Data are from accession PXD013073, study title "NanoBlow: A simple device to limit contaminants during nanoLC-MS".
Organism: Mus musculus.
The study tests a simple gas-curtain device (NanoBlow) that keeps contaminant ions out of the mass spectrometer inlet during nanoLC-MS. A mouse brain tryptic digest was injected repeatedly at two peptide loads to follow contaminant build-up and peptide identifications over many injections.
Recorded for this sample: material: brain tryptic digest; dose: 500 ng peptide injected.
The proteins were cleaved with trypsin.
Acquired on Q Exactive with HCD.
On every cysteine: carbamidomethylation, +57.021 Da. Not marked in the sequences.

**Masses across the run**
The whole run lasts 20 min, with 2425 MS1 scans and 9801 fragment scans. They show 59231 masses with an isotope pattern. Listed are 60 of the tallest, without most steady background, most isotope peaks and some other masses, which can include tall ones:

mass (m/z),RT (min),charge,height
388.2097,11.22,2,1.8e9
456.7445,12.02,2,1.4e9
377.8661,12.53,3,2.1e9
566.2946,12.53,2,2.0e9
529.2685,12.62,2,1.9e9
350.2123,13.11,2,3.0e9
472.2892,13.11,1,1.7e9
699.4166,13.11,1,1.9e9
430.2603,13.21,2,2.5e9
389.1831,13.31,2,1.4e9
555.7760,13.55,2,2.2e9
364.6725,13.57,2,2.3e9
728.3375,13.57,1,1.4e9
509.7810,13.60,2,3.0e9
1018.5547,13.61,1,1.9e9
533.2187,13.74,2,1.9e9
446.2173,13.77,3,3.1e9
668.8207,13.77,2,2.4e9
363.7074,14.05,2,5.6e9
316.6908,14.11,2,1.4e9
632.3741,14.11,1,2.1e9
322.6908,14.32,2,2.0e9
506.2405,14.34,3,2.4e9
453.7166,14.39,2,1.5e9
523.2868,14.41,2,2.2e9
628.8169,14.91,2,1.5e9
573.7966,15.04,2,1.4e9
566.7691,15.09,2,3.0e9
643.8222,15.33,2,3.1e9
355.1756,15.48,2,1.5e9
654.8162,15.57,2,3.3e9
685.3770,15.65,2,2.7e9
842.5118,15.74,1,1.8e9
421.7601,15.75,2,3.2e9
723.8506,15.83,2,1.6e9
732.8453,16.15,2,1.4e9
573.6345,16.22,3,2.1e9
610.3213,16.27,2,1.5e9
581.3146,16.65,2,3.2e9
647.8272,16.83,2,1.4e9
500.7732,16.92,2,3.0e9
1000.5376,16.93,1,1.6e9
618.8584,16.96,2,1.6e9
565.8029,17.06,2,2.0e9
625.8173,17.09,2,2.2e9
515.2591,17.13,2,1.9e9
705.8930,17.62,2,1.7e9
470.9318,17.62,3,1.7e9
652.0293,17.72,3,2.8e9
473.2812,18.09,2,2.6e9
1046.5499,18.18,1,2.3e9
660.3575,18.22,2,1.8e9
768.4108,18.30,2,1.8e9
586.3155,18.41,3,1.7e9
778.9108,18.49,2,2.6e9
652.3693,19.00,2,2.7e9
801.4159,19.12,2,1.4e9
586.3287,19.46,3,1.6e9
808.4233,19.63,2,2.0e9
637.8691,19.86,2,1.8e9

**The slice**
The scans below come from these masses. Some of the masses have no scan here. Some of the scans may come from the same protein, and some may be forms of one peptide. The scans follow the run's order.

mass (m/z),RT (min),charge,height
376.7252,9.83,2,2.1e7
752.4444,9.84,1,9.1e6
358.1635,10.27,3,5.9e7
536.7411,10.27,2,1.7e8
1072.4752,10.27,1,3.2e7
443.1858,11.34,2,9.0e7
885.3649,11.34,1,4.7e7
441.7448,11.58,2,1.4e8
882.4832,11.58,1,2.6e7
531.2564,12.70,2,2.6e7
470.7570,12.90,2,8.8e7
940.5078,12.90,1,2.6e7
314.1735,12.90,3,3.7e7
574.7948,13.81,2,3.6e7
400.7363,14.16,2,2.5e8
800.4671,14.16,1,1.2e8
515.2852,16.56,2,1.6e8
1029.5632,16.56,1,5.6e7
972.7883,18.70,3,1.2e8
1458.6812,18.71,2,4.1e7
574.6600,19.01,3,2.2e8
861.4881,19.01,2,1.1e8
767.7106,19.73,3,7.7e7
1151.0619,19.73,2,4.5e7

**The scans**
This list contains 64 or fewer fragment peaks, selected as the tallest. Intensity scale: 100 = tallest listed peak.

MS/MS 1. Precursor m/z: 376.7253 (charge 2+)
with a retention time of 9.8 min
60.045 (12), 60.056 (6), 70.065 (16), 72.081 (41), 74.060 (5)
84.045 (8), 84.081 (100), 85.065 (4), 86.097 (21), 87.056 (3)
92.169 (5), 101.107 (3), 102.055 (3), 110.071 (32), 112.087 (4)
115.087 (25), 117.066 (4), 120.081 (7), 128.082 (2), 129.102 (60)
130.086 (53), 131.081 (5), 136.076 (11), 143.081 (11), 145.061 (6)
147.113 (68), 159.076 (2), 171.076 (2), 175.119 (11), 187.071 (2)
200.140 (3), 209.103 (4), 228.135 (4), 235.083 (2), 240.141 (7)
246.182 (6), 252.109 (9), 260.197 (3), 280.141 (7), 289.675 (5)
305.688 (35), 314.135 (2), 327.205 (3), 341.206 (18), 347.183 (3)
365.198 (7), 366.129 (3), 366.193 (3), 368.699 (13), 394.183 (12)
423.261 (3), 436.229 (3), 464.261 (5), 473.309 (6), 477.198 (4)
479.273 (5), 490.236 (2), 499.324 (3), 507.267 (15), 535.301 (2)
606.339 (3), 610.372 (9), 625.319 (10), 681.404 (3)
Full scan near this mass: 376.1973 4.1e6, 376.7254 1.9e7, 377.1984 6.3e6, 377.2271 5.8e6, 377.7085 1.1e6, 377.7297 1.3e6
Peak assignments: 147.11 (y1); 246.18 (y2); 473.31 (y4); 610.37 (y5); 305.69 (y5²⁺); 681.40 (y6); 341.21 (y6²⁺); 143.08 (b2); 280.14 (b3); 394.18 (b4); 507.27 (b5); 606.34 (b6); 129.10 (y1-H2O); 130.09 (y1-NH3); 490.24 (b5-NH3); 115.09 (a2); 479.27 (a5); 200.14 (int. NL-CO); 209.10 (int. AH); 228.14 (int. NL); 252.11 (int. HN); 327.21 (int. NLV); 436.23 (int. AHNL); 464.26 (int. HNLV); 72.08 (imm V); 84.08 (imm K-NH3); 86.10 (imm L/I); 87.06 (imm N); 101.11 (imm K); 110.07 (imm H)
Ranked matches:
* AAHNLVK, probability 99%

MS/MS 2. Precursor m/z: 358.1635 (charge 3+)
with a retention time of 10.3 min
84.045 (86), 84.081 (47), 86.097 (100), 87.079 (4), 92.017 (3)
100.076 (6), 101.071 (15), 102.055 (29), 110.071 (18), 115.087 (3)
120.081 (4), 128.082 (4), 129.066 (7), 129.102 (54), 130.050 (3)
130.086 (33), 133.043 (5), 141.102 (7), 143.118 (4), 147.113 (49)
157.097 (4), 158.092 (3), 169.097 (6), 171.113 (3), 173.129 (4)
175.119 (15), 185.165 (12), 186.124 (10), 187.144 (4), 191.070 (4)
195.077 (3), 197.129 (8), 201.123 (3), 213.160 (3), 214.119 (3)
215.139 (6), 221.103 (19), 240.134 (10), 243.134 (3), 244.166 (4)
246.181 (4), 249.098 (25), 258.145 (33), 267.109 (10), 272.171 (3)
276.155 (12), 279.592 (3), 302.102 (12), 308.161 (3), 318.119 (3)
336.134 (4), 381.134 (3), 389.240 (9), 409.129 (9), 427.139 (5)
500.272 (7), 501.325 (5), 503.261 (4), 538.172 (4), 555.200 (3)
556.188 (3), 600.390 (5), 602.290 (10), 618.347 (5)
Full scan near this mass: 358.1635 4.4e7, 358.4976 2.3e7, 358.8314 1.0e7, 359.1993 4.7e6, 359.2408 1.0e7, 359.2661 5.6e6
Peak assignments: 147.11 (y1); 276.16 (y2); 389.24 (y3); 267.11 (b2); 427.14 (b3); 556.19 (b4); 129.10 (y1-H2O); 130.09 (y1-NH3); 258.15 (y2-H2O); 500.27 (y4-NH3); 249.10 (b2-H2O); 409.13 (b3-H2O); 538.17 (b4-H2O); 102.06 (a1); 215.14 (int. LE-CO); 243.13 (int. LE); 555.20 (int. HCEQ); 84.05 (imm E-H2O); 84.08 (imm K-NH3); 86.10 (imm L/I); 101.07 (imm Q); 110.07 (imm H); 133.04 (imm C(cam))
Ranked matches:
* EHCEQLEK, probability 99%

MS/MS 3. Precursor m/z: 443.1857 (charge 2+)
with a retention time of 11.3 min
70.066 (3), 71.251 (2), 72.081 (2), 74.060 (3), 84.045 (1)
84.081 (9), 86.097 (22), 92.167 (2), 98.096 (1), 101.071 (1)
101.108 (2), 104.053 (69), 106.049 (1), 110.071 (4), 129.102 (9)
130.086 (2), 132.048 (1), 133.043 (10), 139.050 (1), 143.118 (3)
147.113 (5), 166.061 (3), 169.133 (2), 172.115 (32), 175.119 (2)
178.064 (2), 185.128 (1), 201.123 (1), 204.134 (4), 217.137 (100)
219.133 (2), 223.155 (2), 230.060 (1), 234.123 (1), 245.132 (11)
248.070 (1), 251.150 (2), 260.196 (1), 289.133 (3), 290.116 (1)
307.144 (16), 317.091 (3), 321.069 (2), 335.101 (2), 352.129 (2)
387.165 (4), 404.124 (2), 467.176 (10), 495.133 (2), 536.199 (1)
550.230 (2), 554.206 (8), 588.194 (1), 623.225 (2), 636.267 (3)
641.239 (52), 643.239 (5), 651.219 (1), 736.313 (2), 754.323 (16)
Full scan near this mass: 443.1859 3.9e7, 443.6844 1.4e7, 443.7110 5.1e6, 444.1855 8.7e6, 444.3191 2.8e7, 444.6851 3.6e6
Peak assignments: 147.11 (y1); 307.14 (y2); 467.18 (y3); 554.21 (y4); 641.24 (y5); 754.32 (y6); 245.13 (b2); 129.10 (y1-H2O); 130.09 (y1-NH3); 289.13 (y2-H2O); 290.12 (y2-NH3); 536.20 (y4-H2O); 623.23 (y5-H2O); 736.31 (y6-H2O); 217.14 (a2); 201.12 (int. LS); 230.06 (int. SC-H2O); 248.07 (int. SC); 317.09 (int. SSC-H2O); 321.07 (int. CC); 335.10 (int. SSC); 495.13 (int. SSCC); 84.08 (imm K-NH3); 86.10 (imm L/I); 101.11 (imm K); 104.05 (imm M); 133.04 (imm C(cam))
Ranked matches:
* MLSSCCK, probability 99%

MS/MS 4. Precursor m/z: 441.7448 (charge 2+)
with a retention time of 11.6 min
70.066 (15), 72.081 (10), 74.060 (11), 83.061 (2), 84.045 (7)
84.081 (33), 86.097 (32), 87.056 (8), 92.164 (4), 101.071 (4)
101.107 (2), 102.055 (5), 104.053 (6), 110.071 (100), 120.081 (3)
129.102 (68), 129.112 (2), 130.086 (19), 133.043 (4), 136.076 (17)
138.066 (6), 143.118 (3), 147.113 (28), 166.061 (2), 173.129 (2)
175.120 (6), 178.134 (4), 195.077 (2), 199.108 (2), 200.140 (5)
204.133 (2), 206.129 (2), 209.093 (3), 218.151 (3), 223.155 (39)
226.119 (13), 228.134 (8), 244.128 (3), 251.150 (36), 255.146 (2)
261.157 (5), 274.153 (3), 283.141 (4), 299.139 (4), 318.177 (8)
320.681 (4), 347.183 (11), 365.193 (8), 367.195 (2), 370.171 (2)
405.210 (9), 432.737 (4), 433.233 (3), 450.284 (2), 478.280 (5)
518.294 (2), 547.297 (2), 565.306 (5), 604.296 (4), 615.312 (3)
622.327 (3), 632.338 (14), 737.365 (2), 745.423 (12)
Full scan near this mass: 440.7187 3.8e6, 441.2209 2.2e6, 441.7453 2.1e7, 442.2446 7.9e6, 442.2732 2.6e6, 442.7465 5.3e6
Peak assignments: 147.11 (y1); 261.16 (y2); 318.18 (y3); 405.21 (y4); 518.29 (y5); 632.34 (y6); 745.42 (y7); 251.15 (b2); 365.19 (b3); 478.28 (b4); 565.31 (b5); 622.33 (b6); 129.10 (y1-H2O); 130.09 (y1-NH3); 244.13 (y2-NH3); 615.31 (y6-NH3); 347.18 (b3-H2O); 547.30 (b5-H2O); 274.15 (b5-H2O²⁺); 223.16 (a2); 450.28 (a4); 432.74 (p-H2O²⁺); 433.23 (p-NH3²⁺); 200.14 (int. LN-CO); 228.13 (int. LN); 84.08 (imm K-NH3); 86.10 (imm L/I); 87.06 (imm N); 101.11 (imm K); 110.07 (imm H)
Ranked matches:
* HLNLSGNK, probability 99%

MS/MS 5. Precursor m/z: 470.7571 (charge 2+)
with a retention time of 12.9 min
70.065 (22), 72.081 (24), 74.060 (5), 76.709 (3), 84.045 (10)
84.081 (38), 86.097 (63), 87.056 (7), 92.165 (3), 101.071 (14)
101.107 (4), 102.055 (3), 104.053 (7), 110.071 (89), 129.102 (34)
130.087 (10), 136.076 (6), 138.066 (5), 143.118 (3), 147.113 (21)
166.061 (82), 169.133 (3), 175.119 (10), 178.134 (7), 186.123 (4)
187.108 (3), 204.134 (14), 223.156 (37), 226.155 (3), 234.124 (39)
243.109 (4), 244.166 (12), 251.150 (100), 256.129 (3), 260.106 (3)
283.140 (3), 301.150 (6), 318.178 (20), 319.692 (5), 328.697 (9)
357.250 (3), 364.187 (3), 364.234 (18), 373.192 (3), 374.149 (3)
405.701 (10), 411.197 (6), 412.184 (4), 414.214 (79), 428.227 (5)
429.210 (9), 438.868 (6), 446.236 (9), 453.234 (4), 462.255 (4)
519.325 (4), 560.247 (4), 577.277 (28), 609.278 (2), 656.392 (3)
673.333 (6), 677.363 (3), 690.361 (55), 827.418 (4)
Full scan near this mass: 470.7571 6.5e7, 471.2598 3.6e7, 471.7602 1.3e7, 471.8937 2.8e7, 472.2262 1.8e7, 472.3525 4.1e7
Peak assignments: 147.11 (y1); 204.13 (y2); 318.18 (y3); 446.24 (y4); 577.28 (y5); 690.36 (y6); 827.42 (y7); 414.21 (y7²⁺); 251.15 (b2); 364.23 (b3); 129.10 (y1-H2O); 130.09 (y1-NH3); 186.12 (y2-H2O); 187.11 (y2-NH3); 301.15 (y3-NH3); 428.23 (y4-H2O); 429.21 (y4-NH3); 560.25 (y5-NH3); 673.33 (y6-NH3); 405.70 (y7-NH3²⁺); 223.16 (a2); 243.11 (int. QN); 260.11 (int. MQ); 373.19 (int. LMQ); 374.15 (int. MQN); 84.05 (imm Q-NH3); 84.08 (imm K-NH3); 86.10 (imm L/I); 87.06 (imm N); 101.07 (imm Q); 101.11 (imm K); 104.05 (imm M); 110.07 (imm H)
Ranked matches:
* IHLMQNGK, probability 99%

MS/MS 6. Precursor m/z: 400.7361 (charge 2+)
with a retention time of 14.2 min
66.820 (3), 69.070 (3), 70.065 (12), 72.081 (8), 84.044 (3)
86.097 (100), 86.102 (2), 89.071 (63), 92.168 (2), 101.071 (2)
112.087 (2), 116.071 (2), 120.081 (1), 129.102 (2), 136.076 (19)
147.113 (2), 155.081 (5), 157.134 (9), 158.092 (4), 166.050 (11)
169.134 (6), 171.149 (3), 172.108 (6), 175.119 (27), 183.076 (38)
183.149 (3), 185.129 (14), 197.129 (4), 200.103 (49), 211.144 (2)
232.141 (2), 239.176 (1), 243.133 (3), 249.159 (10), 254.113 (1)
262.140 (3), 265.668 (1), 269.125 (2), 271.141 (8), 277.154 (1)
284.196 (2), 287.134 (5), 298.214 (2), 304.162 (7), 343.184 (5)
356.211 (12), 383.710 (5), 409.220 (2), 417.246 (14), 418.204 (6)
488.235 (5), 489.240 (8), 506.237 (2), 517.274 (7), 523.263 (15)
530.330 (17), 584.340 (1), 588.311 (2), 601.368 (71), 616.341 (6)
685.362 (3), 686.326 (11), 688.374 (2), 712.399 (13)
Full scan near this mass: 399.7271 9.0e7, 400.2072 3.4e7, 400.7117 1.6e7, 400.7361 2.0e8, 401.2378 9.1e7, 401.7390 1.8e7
Peak assignments: 175.12 (y1); 304.16 (y2); 417.25 (y3); 530.33 (y4); 265.67 (y4²⁺); 601.37 (y5); 200.10 (b2); 271.14 (b3); 158.09 (y1-NH3); 287.13 (y2-NH3); 584.34 (y5-NH3); 712.40 (y6-NH3); 356.21 (y6-H2O²⁺); 183.08 (b2-NH3); 254.11 (b3-NH3); 172.11 (a2); 157.13 (int. AL-CO); 185.13 (int. AL); 243.13 (int. LE); 298.21 (int. ALL); 84.04 (imm E-H2O); 86.10 (imm L/I); 101.07 (imm Q); 112.09 (imm R-NH3)
Ranked matches:
* AQALLER, probability 99%

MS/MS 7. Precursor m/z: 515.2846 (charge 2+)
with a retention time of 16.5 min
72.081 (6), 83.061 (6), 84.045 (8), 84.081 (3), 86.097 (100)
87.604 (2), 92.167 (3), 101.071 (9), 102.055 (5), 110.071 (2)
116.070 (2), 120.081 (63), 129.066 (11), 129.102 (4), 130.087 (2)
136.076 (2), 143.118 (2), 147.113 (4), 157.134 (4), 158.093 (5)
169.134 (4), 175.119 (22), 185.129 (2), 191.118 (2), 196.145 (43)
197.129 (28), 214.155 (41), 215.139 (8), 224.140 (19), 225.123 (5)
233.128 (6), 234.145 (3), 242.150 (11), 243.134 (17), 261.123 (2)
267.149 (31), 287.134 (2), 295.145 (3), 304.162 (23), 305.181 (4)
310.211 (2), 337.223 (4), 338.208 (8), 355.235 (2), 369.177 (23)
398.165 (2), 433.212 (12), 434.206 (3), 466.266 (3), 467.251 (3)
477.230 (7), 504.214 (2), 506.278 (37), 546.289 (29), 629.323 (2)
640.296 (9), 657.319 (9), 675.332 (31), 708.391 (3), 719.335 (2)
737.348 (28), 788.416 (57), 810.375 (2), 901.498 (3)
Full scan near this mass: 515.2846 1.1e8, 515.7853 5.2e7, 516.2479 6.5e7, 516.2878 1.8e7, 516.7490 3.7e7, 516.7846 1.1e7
Peak assignments: 175.12 (y1); 304.16 (y2); 546.29 (y4); 675.33 (y5); 788.42 (y6); 901.50 (y7); 242.15 (b2); 355.24 (b3); 158.09 (y1-NH3); 287.13 (y2-NH3); 657.32 (y5-H2O); 224.14 (b2-H2O); 225.12 (b2-NH3); 337.22 (b3-H2O); 338.21 (b3-NH3); 466.27 (b4-H2O); 467.25 (b4-NH3); 708.39 (b6-H2O); 101.07 (a1); 214.16 (a2); 506.28 (p-H2O²⁺); 215.14 (int. LE-CO); 243.13 (int. LE); 84.05 (imm E-H2O); 86.10 (imm L/I); 102.06 (imm E)
Ranked matches:
* QILELEER, probability 99%
Likely co-fragmented peptide: FFPYGDASK (2+, m/z 516.25): 147.11 (y1); 234.15 (y2); 295.15 (b2); 305.18 (y3); 477.23 (y5); 640.30 (y6); 737.35 (y7)

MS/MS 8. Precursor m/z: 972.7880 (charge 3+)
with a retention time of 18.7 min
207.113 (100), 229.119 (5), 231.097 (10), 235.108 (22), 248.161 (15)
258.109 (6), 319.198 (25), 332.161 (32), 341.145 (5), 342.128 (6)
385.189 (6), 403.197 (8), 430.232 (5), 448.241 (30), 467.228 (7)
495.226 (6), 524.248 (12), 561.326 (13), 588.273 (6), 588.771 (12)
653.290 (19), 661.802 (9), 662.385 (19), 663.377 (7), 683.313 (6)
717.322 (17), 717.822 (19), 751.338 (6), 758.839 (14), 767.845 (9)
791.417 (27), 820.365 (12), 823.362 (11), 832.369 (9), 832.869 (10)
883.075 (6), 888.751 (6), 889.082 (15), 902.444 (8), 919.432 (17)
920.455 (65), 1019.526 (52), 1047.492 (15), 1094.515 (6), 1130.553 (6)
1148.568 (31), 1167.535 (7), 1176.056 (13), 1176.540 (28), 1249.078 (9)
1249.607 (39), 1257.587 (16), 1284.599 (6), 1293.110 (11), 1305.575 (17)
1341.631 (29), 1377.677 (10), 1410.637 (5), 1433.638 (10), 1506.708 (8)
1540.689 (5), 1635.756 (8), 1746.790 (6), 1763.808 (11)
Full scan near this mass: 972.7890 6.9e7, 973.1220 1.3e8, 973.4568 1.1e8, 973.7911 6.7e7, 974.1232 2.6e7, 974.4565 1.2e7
Peak assignments: 248.16 (y2); 319.20 (y3); 448.24 (y4); 561.33 (y5); 662.39 (y6); 791.42 (y7); 920.46 (y8); 1019.53 (y9); 1148.57 (y10); 1249.61 (y11); 1377.68 (y12); 1506.71 (y13); 1635.76 (y14); 1763.81 (y15); 1094.52 (y19²⁺); 1176.06 (y20²⁺); 1257.59 (y21²⁺); 1293.11 (y22²⁺); 1341.63 (y23²⁺); 235.11 (b2); 332.16 (b3); 403.20 (b4); 1410.64 (b12); 430.23 (y4-H2O); 902.44 (y8-H2O); 1130.55 (y10-H2O); 1746.79 (y15-NH3); 1167.54 (y20-NH3²⁺); 1249.08 (y21-NH3²⁺); 1284.60 (y22-NH3²⁺); 385.19 (b4-H2O); 207.11 (a2); 229.12 (int. EV); 231.10 (int. TE); 258.11 (int. QE); 495.23 (int. PAYY)
Ranked matches:
* SFPAYYTSHVQEEQTEVEETIEATK, probability 99%

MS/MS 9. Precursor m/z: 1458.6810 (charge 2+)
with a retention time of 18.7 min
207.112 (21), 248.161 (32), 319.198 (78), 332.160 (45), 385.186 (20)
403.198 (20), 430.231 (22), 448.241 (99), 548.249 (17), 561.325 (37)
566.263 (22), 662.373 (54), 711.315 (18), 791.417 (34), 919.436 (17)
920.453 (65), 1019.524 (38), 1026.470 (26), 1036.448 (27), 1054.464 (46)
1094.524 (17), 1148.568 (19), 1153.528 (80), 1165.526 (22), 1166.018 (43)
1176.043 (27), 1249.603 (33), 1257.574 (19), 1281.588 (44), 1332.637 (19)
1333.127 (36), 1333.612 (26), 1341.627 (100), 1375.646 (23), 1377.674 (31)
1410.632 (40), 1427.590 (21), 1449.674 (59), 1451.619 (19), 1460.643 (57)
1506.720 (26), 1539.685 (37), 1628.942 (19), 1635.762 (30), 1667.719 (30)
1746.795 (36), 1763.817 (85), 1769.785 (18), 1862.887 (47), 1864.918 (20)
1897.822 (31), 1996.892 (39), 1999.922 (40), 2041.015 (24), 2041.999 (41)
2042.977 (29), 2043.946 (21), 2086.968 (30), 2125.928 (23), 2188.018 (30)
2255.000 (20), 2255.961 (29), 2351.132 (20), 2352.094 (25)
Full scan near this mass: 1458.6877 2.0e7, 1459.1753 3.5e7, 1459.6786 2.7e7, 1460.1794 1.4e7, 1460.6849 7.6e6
The same neutral mass as scan 8, at another charge and at about the same time. Recurring here: that scan's y12, y13, y14, y15, y19²⁺, y20²⁺, y21²⁺ and y23²⁺.
Peak assignments: 248.16 (y2); 319.20 (y3); 448.24 (y4); 561.33 (y5); 662.37 (y6); 791.42 (y7); 920.45 (y8); 1019.52 (y9); 1148.57 (y10); 1249.60 (y11); 1377.67 (y12); 1506.72 (y13); 1635.76 (y14); 1763.82 (y15); 1862.89 (y16); 1999.92 (y17); 2086.97 (y18); 2188.02 (y19); 1094.52 (y19²⁺); 1176.04 (y20²⁺); 1257.57 (y21²⁺); 1341.63 (y23²⁺); 332.16 (b3); 403.20 (b4); 566.26 (b5); 1054.46 (b9); 1153.53 (b10); 1281.59 (b11); 1410.63 (b12); 1539.69 (b13); 1667.72 (b14); 1897.82 (b16); 1996.89 (b17); 2125.93 (b18); 2255.00 (b19); 430.23 (y4-H2O); 1746.80 (y15-NH3); 1332.64 (y23-H2O²⁺); 1333.13 (y23-NH3²⁺); 385.19 (b4-H2O); 548.25 (b5-H2O); 711.32 (b6-H2O); 1036.45 (b9-H2O); 207.11 (a2); 1026.47 (a9); 1449.67 (p-H2O²⁺)
Ranked matches:
* SFPAYYTSHVQEEQTEVEETIEATK, probability 99%

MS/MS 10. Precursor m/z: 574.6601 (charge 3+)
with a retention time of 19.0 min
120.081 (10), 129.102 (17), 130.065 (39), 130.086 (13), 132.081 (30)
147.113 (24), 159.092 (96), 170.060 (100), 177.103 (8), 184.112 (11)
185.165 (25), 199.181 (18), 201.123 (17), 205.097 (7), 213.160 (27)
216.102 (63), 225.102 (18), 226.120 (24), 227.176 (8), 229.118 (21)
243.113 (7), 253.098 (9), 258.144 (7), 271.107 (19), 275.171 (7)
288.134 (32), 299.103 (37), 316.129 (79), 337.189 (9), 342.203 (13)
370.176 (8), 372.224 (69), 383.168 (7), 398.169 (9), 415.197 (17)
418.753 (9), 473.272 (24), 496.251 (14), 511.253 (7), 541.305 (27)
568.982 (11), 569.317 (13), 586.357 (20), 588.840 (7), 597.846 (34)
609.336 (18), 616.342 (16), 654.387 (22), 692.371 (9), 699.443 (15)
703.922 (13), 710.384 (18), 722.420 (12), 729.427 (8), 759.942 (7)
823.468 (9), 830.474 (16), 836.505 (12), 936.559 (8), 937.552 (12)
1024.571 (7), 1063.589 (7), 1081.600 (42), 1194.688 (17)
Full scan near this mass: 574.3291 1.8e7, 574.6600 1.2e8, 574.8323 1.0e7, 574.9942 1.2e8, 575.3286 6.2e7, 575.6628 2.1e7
Peak assignments: 147.11 (y1); 275.17 (y2); 372.22 (y3); 473.27 (y4); 586.36 (y5); 699.44 (y6); 836.51 (y7); 418.75 (y7²⁺); 937.55 (y8); 1024.57 (y9); 1081.60 (y10); 541.31 (y10²⁺); 1194.69 (y11); 597.85 (y11²⁺); 654.39 (y12²⁺); 703.92 (y13²⁺); 316.13 (b2); 415.20 (b3); 129.10 (y1-H2O); 130.09 (y1-NH3); 258.14 (y2-NH3); 1063.59 (y10-H2O); 588.84 (y11-H2O²⁺); 616.34 (b11-H2O²⁺); 288.13 (a2); 568.98 (p-NH3³⁺); 185.17 (int. VL-CO); 199.18 (int. LI-CO); 201.12 (int. EV-CO); 213.16 (int. VL); 226.12 (int. PQ); 227.18 (int. LI); 229.12 (int. EV); 342.20 (int. EVL); 383.17 (int. GSTH); 159.09 (imm W); 569.32 (p-NH3³⁺+i)
Ranked matches:
* WEVLIGSTHILTPQK, probability 99%

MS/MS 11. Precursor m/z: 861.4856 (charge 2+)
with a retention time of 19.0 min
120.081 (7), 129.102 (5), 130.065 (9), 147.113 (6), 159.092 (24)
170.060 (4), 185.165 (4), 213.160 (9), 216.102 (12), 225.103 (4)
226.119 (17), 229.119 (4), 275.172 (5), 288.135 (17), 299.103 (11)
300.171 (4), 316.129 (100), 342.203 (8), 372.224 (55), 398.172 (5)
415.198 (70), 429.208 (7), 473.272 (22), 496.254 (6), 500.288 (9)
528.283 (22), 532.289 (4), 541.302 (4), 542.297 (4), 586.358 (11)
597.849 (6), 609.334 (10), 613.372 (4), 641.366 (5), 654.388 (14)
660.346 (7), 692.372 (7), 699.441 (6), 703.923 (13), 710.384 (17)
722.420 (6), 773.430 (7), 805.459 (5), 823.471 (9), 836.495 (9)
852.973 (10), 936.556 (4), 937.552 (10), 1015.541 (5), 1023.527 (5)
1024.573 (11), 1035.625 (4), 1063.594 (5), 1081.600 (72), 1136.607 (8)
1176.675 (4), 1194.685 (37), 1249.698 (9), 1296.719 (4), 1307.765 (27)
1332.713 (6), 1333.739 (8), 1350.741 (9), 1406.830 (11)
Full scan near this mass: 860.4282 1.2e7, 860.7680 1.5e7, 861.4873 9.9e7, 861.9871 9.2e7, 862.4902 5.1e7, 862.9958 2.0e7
Same neutral mass as scan 10, at another charge and at about the same time. The peaks in common include scan 10's y8, y9, y10, y10²⁺, y11, y11²⁺, y12²⁺ and y13²⁺.
Peak assignments: 147.11 (y1); 275.17 (y2); 372.22 (y3); 473.27 (y4); 586.36 (y5); 699.44 (y6); 836.50 (y7); 937.55 (y8); 1024.57 (y9); 1081.60 (y10); 541.30 (y10²⁺); 1194.69 (y11); 597.85 (y11²⁺); 1307.77 (y12); 654.39 (y12²⁺); 1406.83 (y13); 703.92 (y13²⁺); 316.13 (b2); 415.20 (b3); 528.28 (b4); 641.37 (b5); 1023.53 (b9); 1136.61 (b10); 1249.70 (b11); 1350.74 (b12); 129.10 (y1-H2O); 1063.59 (y10-H2O); 1176.68 (y11-H2O); 288.14 (a2); 500.29 (a4); 613.37 (a5); 852.97 (p-NH3²⁺); 185.17 (int. VL-CO); 213.16 (int. VL); 226.12 (int. PQ); 229.12 (int. EV); 342.20 (int. EVL); 159.09 (imm W)
Ranked matches:
* WEVLIGSTHILTPQK, probability 99%

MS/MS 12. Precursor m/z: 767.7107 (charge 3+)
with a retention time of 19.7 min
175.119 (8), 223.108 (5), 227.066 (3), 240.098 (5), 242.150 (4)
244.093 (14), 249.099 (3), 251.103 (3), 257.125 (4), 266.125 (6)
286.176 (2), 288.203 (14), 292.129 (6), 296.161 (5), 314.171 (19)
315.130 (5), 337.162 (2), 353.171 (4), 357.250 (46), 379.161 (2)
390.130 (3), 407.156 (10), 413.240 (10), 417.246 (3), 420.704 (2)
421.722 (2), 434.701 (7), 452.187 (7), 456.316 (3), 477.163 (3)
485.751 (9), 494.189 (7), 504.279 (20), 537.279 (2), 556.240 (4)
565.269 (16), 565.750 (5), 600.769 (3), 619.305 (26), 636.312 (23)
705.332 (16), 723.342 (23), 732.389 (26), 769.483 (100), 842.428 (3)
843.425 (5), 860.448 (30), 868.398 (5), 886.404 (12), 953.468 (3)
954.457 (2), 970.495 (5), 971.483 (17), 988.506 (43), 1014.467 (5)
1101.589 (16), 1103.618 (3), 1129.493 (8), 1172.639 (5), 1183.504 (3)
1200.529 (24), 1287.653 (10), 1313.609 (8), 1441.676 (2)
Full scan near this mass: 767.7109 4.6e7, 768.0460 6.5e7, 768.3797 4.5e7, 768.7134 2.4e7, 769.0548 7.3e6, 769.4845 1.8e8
Peak assignments: 175.12 (y1); 288.20 (y2); 417.25 (y3); 504.28 (y4); 619.31 (y5); 732.39 (y6); 860.45 (y7); 988.51 (y8); 1101.59 (y9); 1172.64 (y10); 1287.65 (y11); 266.13 (b2); 337.16 (b3); 452.19 (b4); 565.27 (b5); 636.31 (b6); 723.34 (b7); 886.40 (b8); 1014.47 (b9); 1129.49 (b10); 1200.53 (b11); 600.77 (b11²⁺); 1313.61 (b12); 1441.68 (b13); 843.43 (y7-NH3); 421.72 (y7-H2O²⁺); 970.50 (y8-H2O); 971.48 (y8-NH3); 485.75 (y8-H2O²⁺); 249.10 (b2-NH3); 705.33 (b7-H2O); 353.17 (b7-H2O²⁺); 868.40 (b8-H2O); 434.70 (b8-H2O²⁺); 556.24 (b10-H2O²⁺); 1183.50 (b11-NH3); 537.28 (a5); 223.11 (int. SY-CO); 242.15 (int. IQ); 244.09 (int. QD); 251.10 (int. SY); 257.13 (int. QQ); 292.13 (int. YQ); 315.13 (int. QAD); 379.16 (int. SYQ); 407.16 (int. YQD); 494.19 (int. SYQD)
Ranked matches:
* HQADIASYQDAIQQLDSELR, probability 99%

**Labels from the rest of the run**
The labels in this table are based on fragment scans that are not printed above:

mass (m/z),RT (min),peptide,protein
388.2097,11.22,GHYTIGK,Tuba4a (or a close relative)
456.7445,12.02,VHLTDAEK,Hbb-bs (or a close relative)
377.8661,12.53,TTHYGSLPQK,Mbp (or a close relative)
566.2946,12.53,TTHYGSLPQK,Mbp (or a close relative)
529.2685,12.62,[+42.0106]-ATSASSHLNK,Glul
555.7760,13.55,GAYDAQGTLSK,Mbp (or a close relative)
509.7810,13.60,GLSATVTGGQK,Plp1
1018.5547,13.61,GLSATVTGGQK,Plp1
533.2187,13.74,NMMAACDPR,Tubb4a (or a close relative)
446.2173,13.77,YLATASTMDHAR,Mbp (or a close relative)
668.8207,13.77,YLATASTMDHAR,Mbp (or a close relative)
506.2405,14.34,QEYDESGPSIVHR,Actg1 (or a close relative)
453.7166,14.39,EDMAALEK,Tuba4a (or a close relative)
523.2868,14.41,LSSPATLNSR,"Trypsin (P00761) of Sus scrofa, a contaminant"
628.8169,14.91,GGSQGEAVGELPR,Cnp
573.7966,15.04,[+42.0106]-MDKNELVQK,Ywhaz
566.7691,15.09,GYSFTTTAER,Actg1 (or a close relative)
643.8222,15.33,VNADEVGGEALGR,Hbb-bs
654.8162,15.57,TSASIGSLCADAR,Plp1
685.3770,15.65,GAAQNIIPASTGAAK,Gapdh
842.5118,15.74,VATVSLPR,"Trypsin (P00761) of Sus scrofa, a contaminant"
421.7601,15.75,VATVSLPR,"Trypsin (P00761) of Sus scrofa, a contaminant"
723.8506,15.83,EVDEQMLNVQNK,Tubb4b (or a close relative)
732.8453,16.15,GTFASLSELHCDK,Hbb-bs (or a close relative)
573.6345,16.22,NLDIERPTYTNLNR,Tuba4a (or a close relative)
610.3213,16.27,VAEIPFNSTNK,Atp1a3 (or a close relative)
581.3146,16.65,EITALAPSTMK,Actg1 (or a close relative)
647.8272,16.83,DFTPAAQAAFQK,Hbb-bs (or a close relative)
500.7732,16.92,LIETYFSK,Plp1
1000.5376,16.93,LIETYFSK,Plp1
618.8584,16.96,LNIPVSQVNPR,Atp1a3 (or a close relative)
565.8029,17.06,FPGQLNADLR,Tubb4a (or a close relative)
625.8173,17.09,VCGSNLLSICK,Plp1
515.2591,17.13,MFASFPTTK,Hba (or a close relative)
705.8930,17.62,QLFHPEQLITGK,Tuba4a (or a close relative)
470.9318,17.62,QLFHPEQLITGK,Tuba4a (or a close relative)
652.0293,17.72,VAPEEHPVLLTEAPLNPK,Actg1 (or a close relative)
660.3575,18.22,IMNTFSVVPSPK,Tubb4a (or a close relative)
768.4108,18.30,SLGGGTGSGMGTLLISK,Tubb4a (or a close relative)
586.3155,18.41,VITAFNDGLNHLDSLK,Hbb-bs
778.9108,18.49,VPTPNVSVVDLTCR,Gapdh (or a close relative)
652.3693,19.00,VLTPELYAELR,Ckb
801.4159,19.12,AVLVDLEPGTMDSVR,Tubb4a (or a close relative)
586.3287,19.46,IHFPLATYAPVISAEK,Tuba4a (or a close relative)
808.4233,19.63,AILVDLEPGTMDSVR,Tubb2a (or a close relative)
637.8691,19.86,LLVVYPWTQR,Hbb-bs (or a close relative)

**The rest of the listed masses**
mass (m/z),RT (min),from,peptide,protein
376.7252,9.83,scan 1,AAHNLVK,Pfkm
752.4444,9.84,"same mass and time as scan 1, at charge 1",AAHNLVK,Pfkm
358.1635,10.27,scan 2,EHCEQLEK,Uqcrh
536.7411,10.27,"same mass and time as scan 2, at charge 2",EHCEQLEK,Uqcrh
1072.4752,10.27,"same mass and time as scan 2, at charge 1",EHCEQLEK,Uqcrh
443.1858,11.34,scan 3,MLSSCCK,Stxbp1
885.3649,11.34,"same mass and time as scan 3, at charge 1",MLSSCCK,Stxbp1
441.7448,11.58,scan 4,HLNLSGNK,Anp32a (or a close relative)
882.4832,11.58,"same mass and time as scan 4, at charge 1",HLNLSGNK,Anp32a (or a close relative)
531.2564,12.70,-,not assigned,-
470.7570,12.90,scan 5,IHLMQNGK,Syt1 (or a close relative)
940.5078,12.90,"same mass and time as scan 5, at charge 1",IHLMQNGK,Syt1 (or a close relative)
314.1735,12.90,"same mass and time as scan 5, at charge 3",IHLMQNGK,Syt1 (or a close relative)
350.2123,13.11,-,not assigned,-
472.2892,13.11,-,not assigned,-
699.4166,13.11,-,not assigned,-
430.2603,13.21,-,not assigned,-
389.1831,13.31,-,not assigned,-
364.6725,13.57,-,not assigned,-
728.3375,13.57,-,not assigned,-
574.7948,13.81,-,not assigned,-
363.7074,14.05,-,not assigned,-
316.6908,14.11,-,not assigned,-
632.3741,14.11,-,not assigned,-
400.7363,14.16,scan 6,AQALLER,Ina
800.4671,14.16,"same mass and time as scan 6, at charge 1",AQALLER,Ina
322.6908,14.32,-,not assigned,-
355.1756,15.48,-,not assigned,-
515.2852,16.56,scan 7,QILELEER,Ina
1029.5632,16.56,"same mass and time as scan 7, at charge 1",QILELEER,Ina
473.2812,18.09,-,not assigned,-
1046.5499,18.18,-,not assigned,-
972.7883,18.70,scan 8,SFPAYYTSHVQEEQTEVEETIEATK,Nefl
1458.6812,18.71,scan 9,SFPAYYTSHVQEEQTEVEETIEATK,Nefl
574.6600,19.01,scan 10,WEVLIGSTHILTPQK,Stxbp1
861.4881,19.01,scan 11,WEVLIGSTHILTPQK,Stxbp1
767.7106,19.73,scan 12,HQADIASYQDAIQQLDSELR,Nefh
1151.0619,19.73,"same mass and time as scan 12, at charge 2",HQADIASYQDAIQQLDSELR,Nefh

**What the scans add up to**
- Scans 3, 10 and 11: 2 peptides of Syntaxin-binding protein 1 (Stxbp1, O08599). These scans cover residues 40-46 and 563-577 of its 594 residues.
- Scans 6 and 7: 2 peptides of Alpha-internexin (Ina, P46660). These scans cover residues 162-168 and 339-346 of its 501 residues.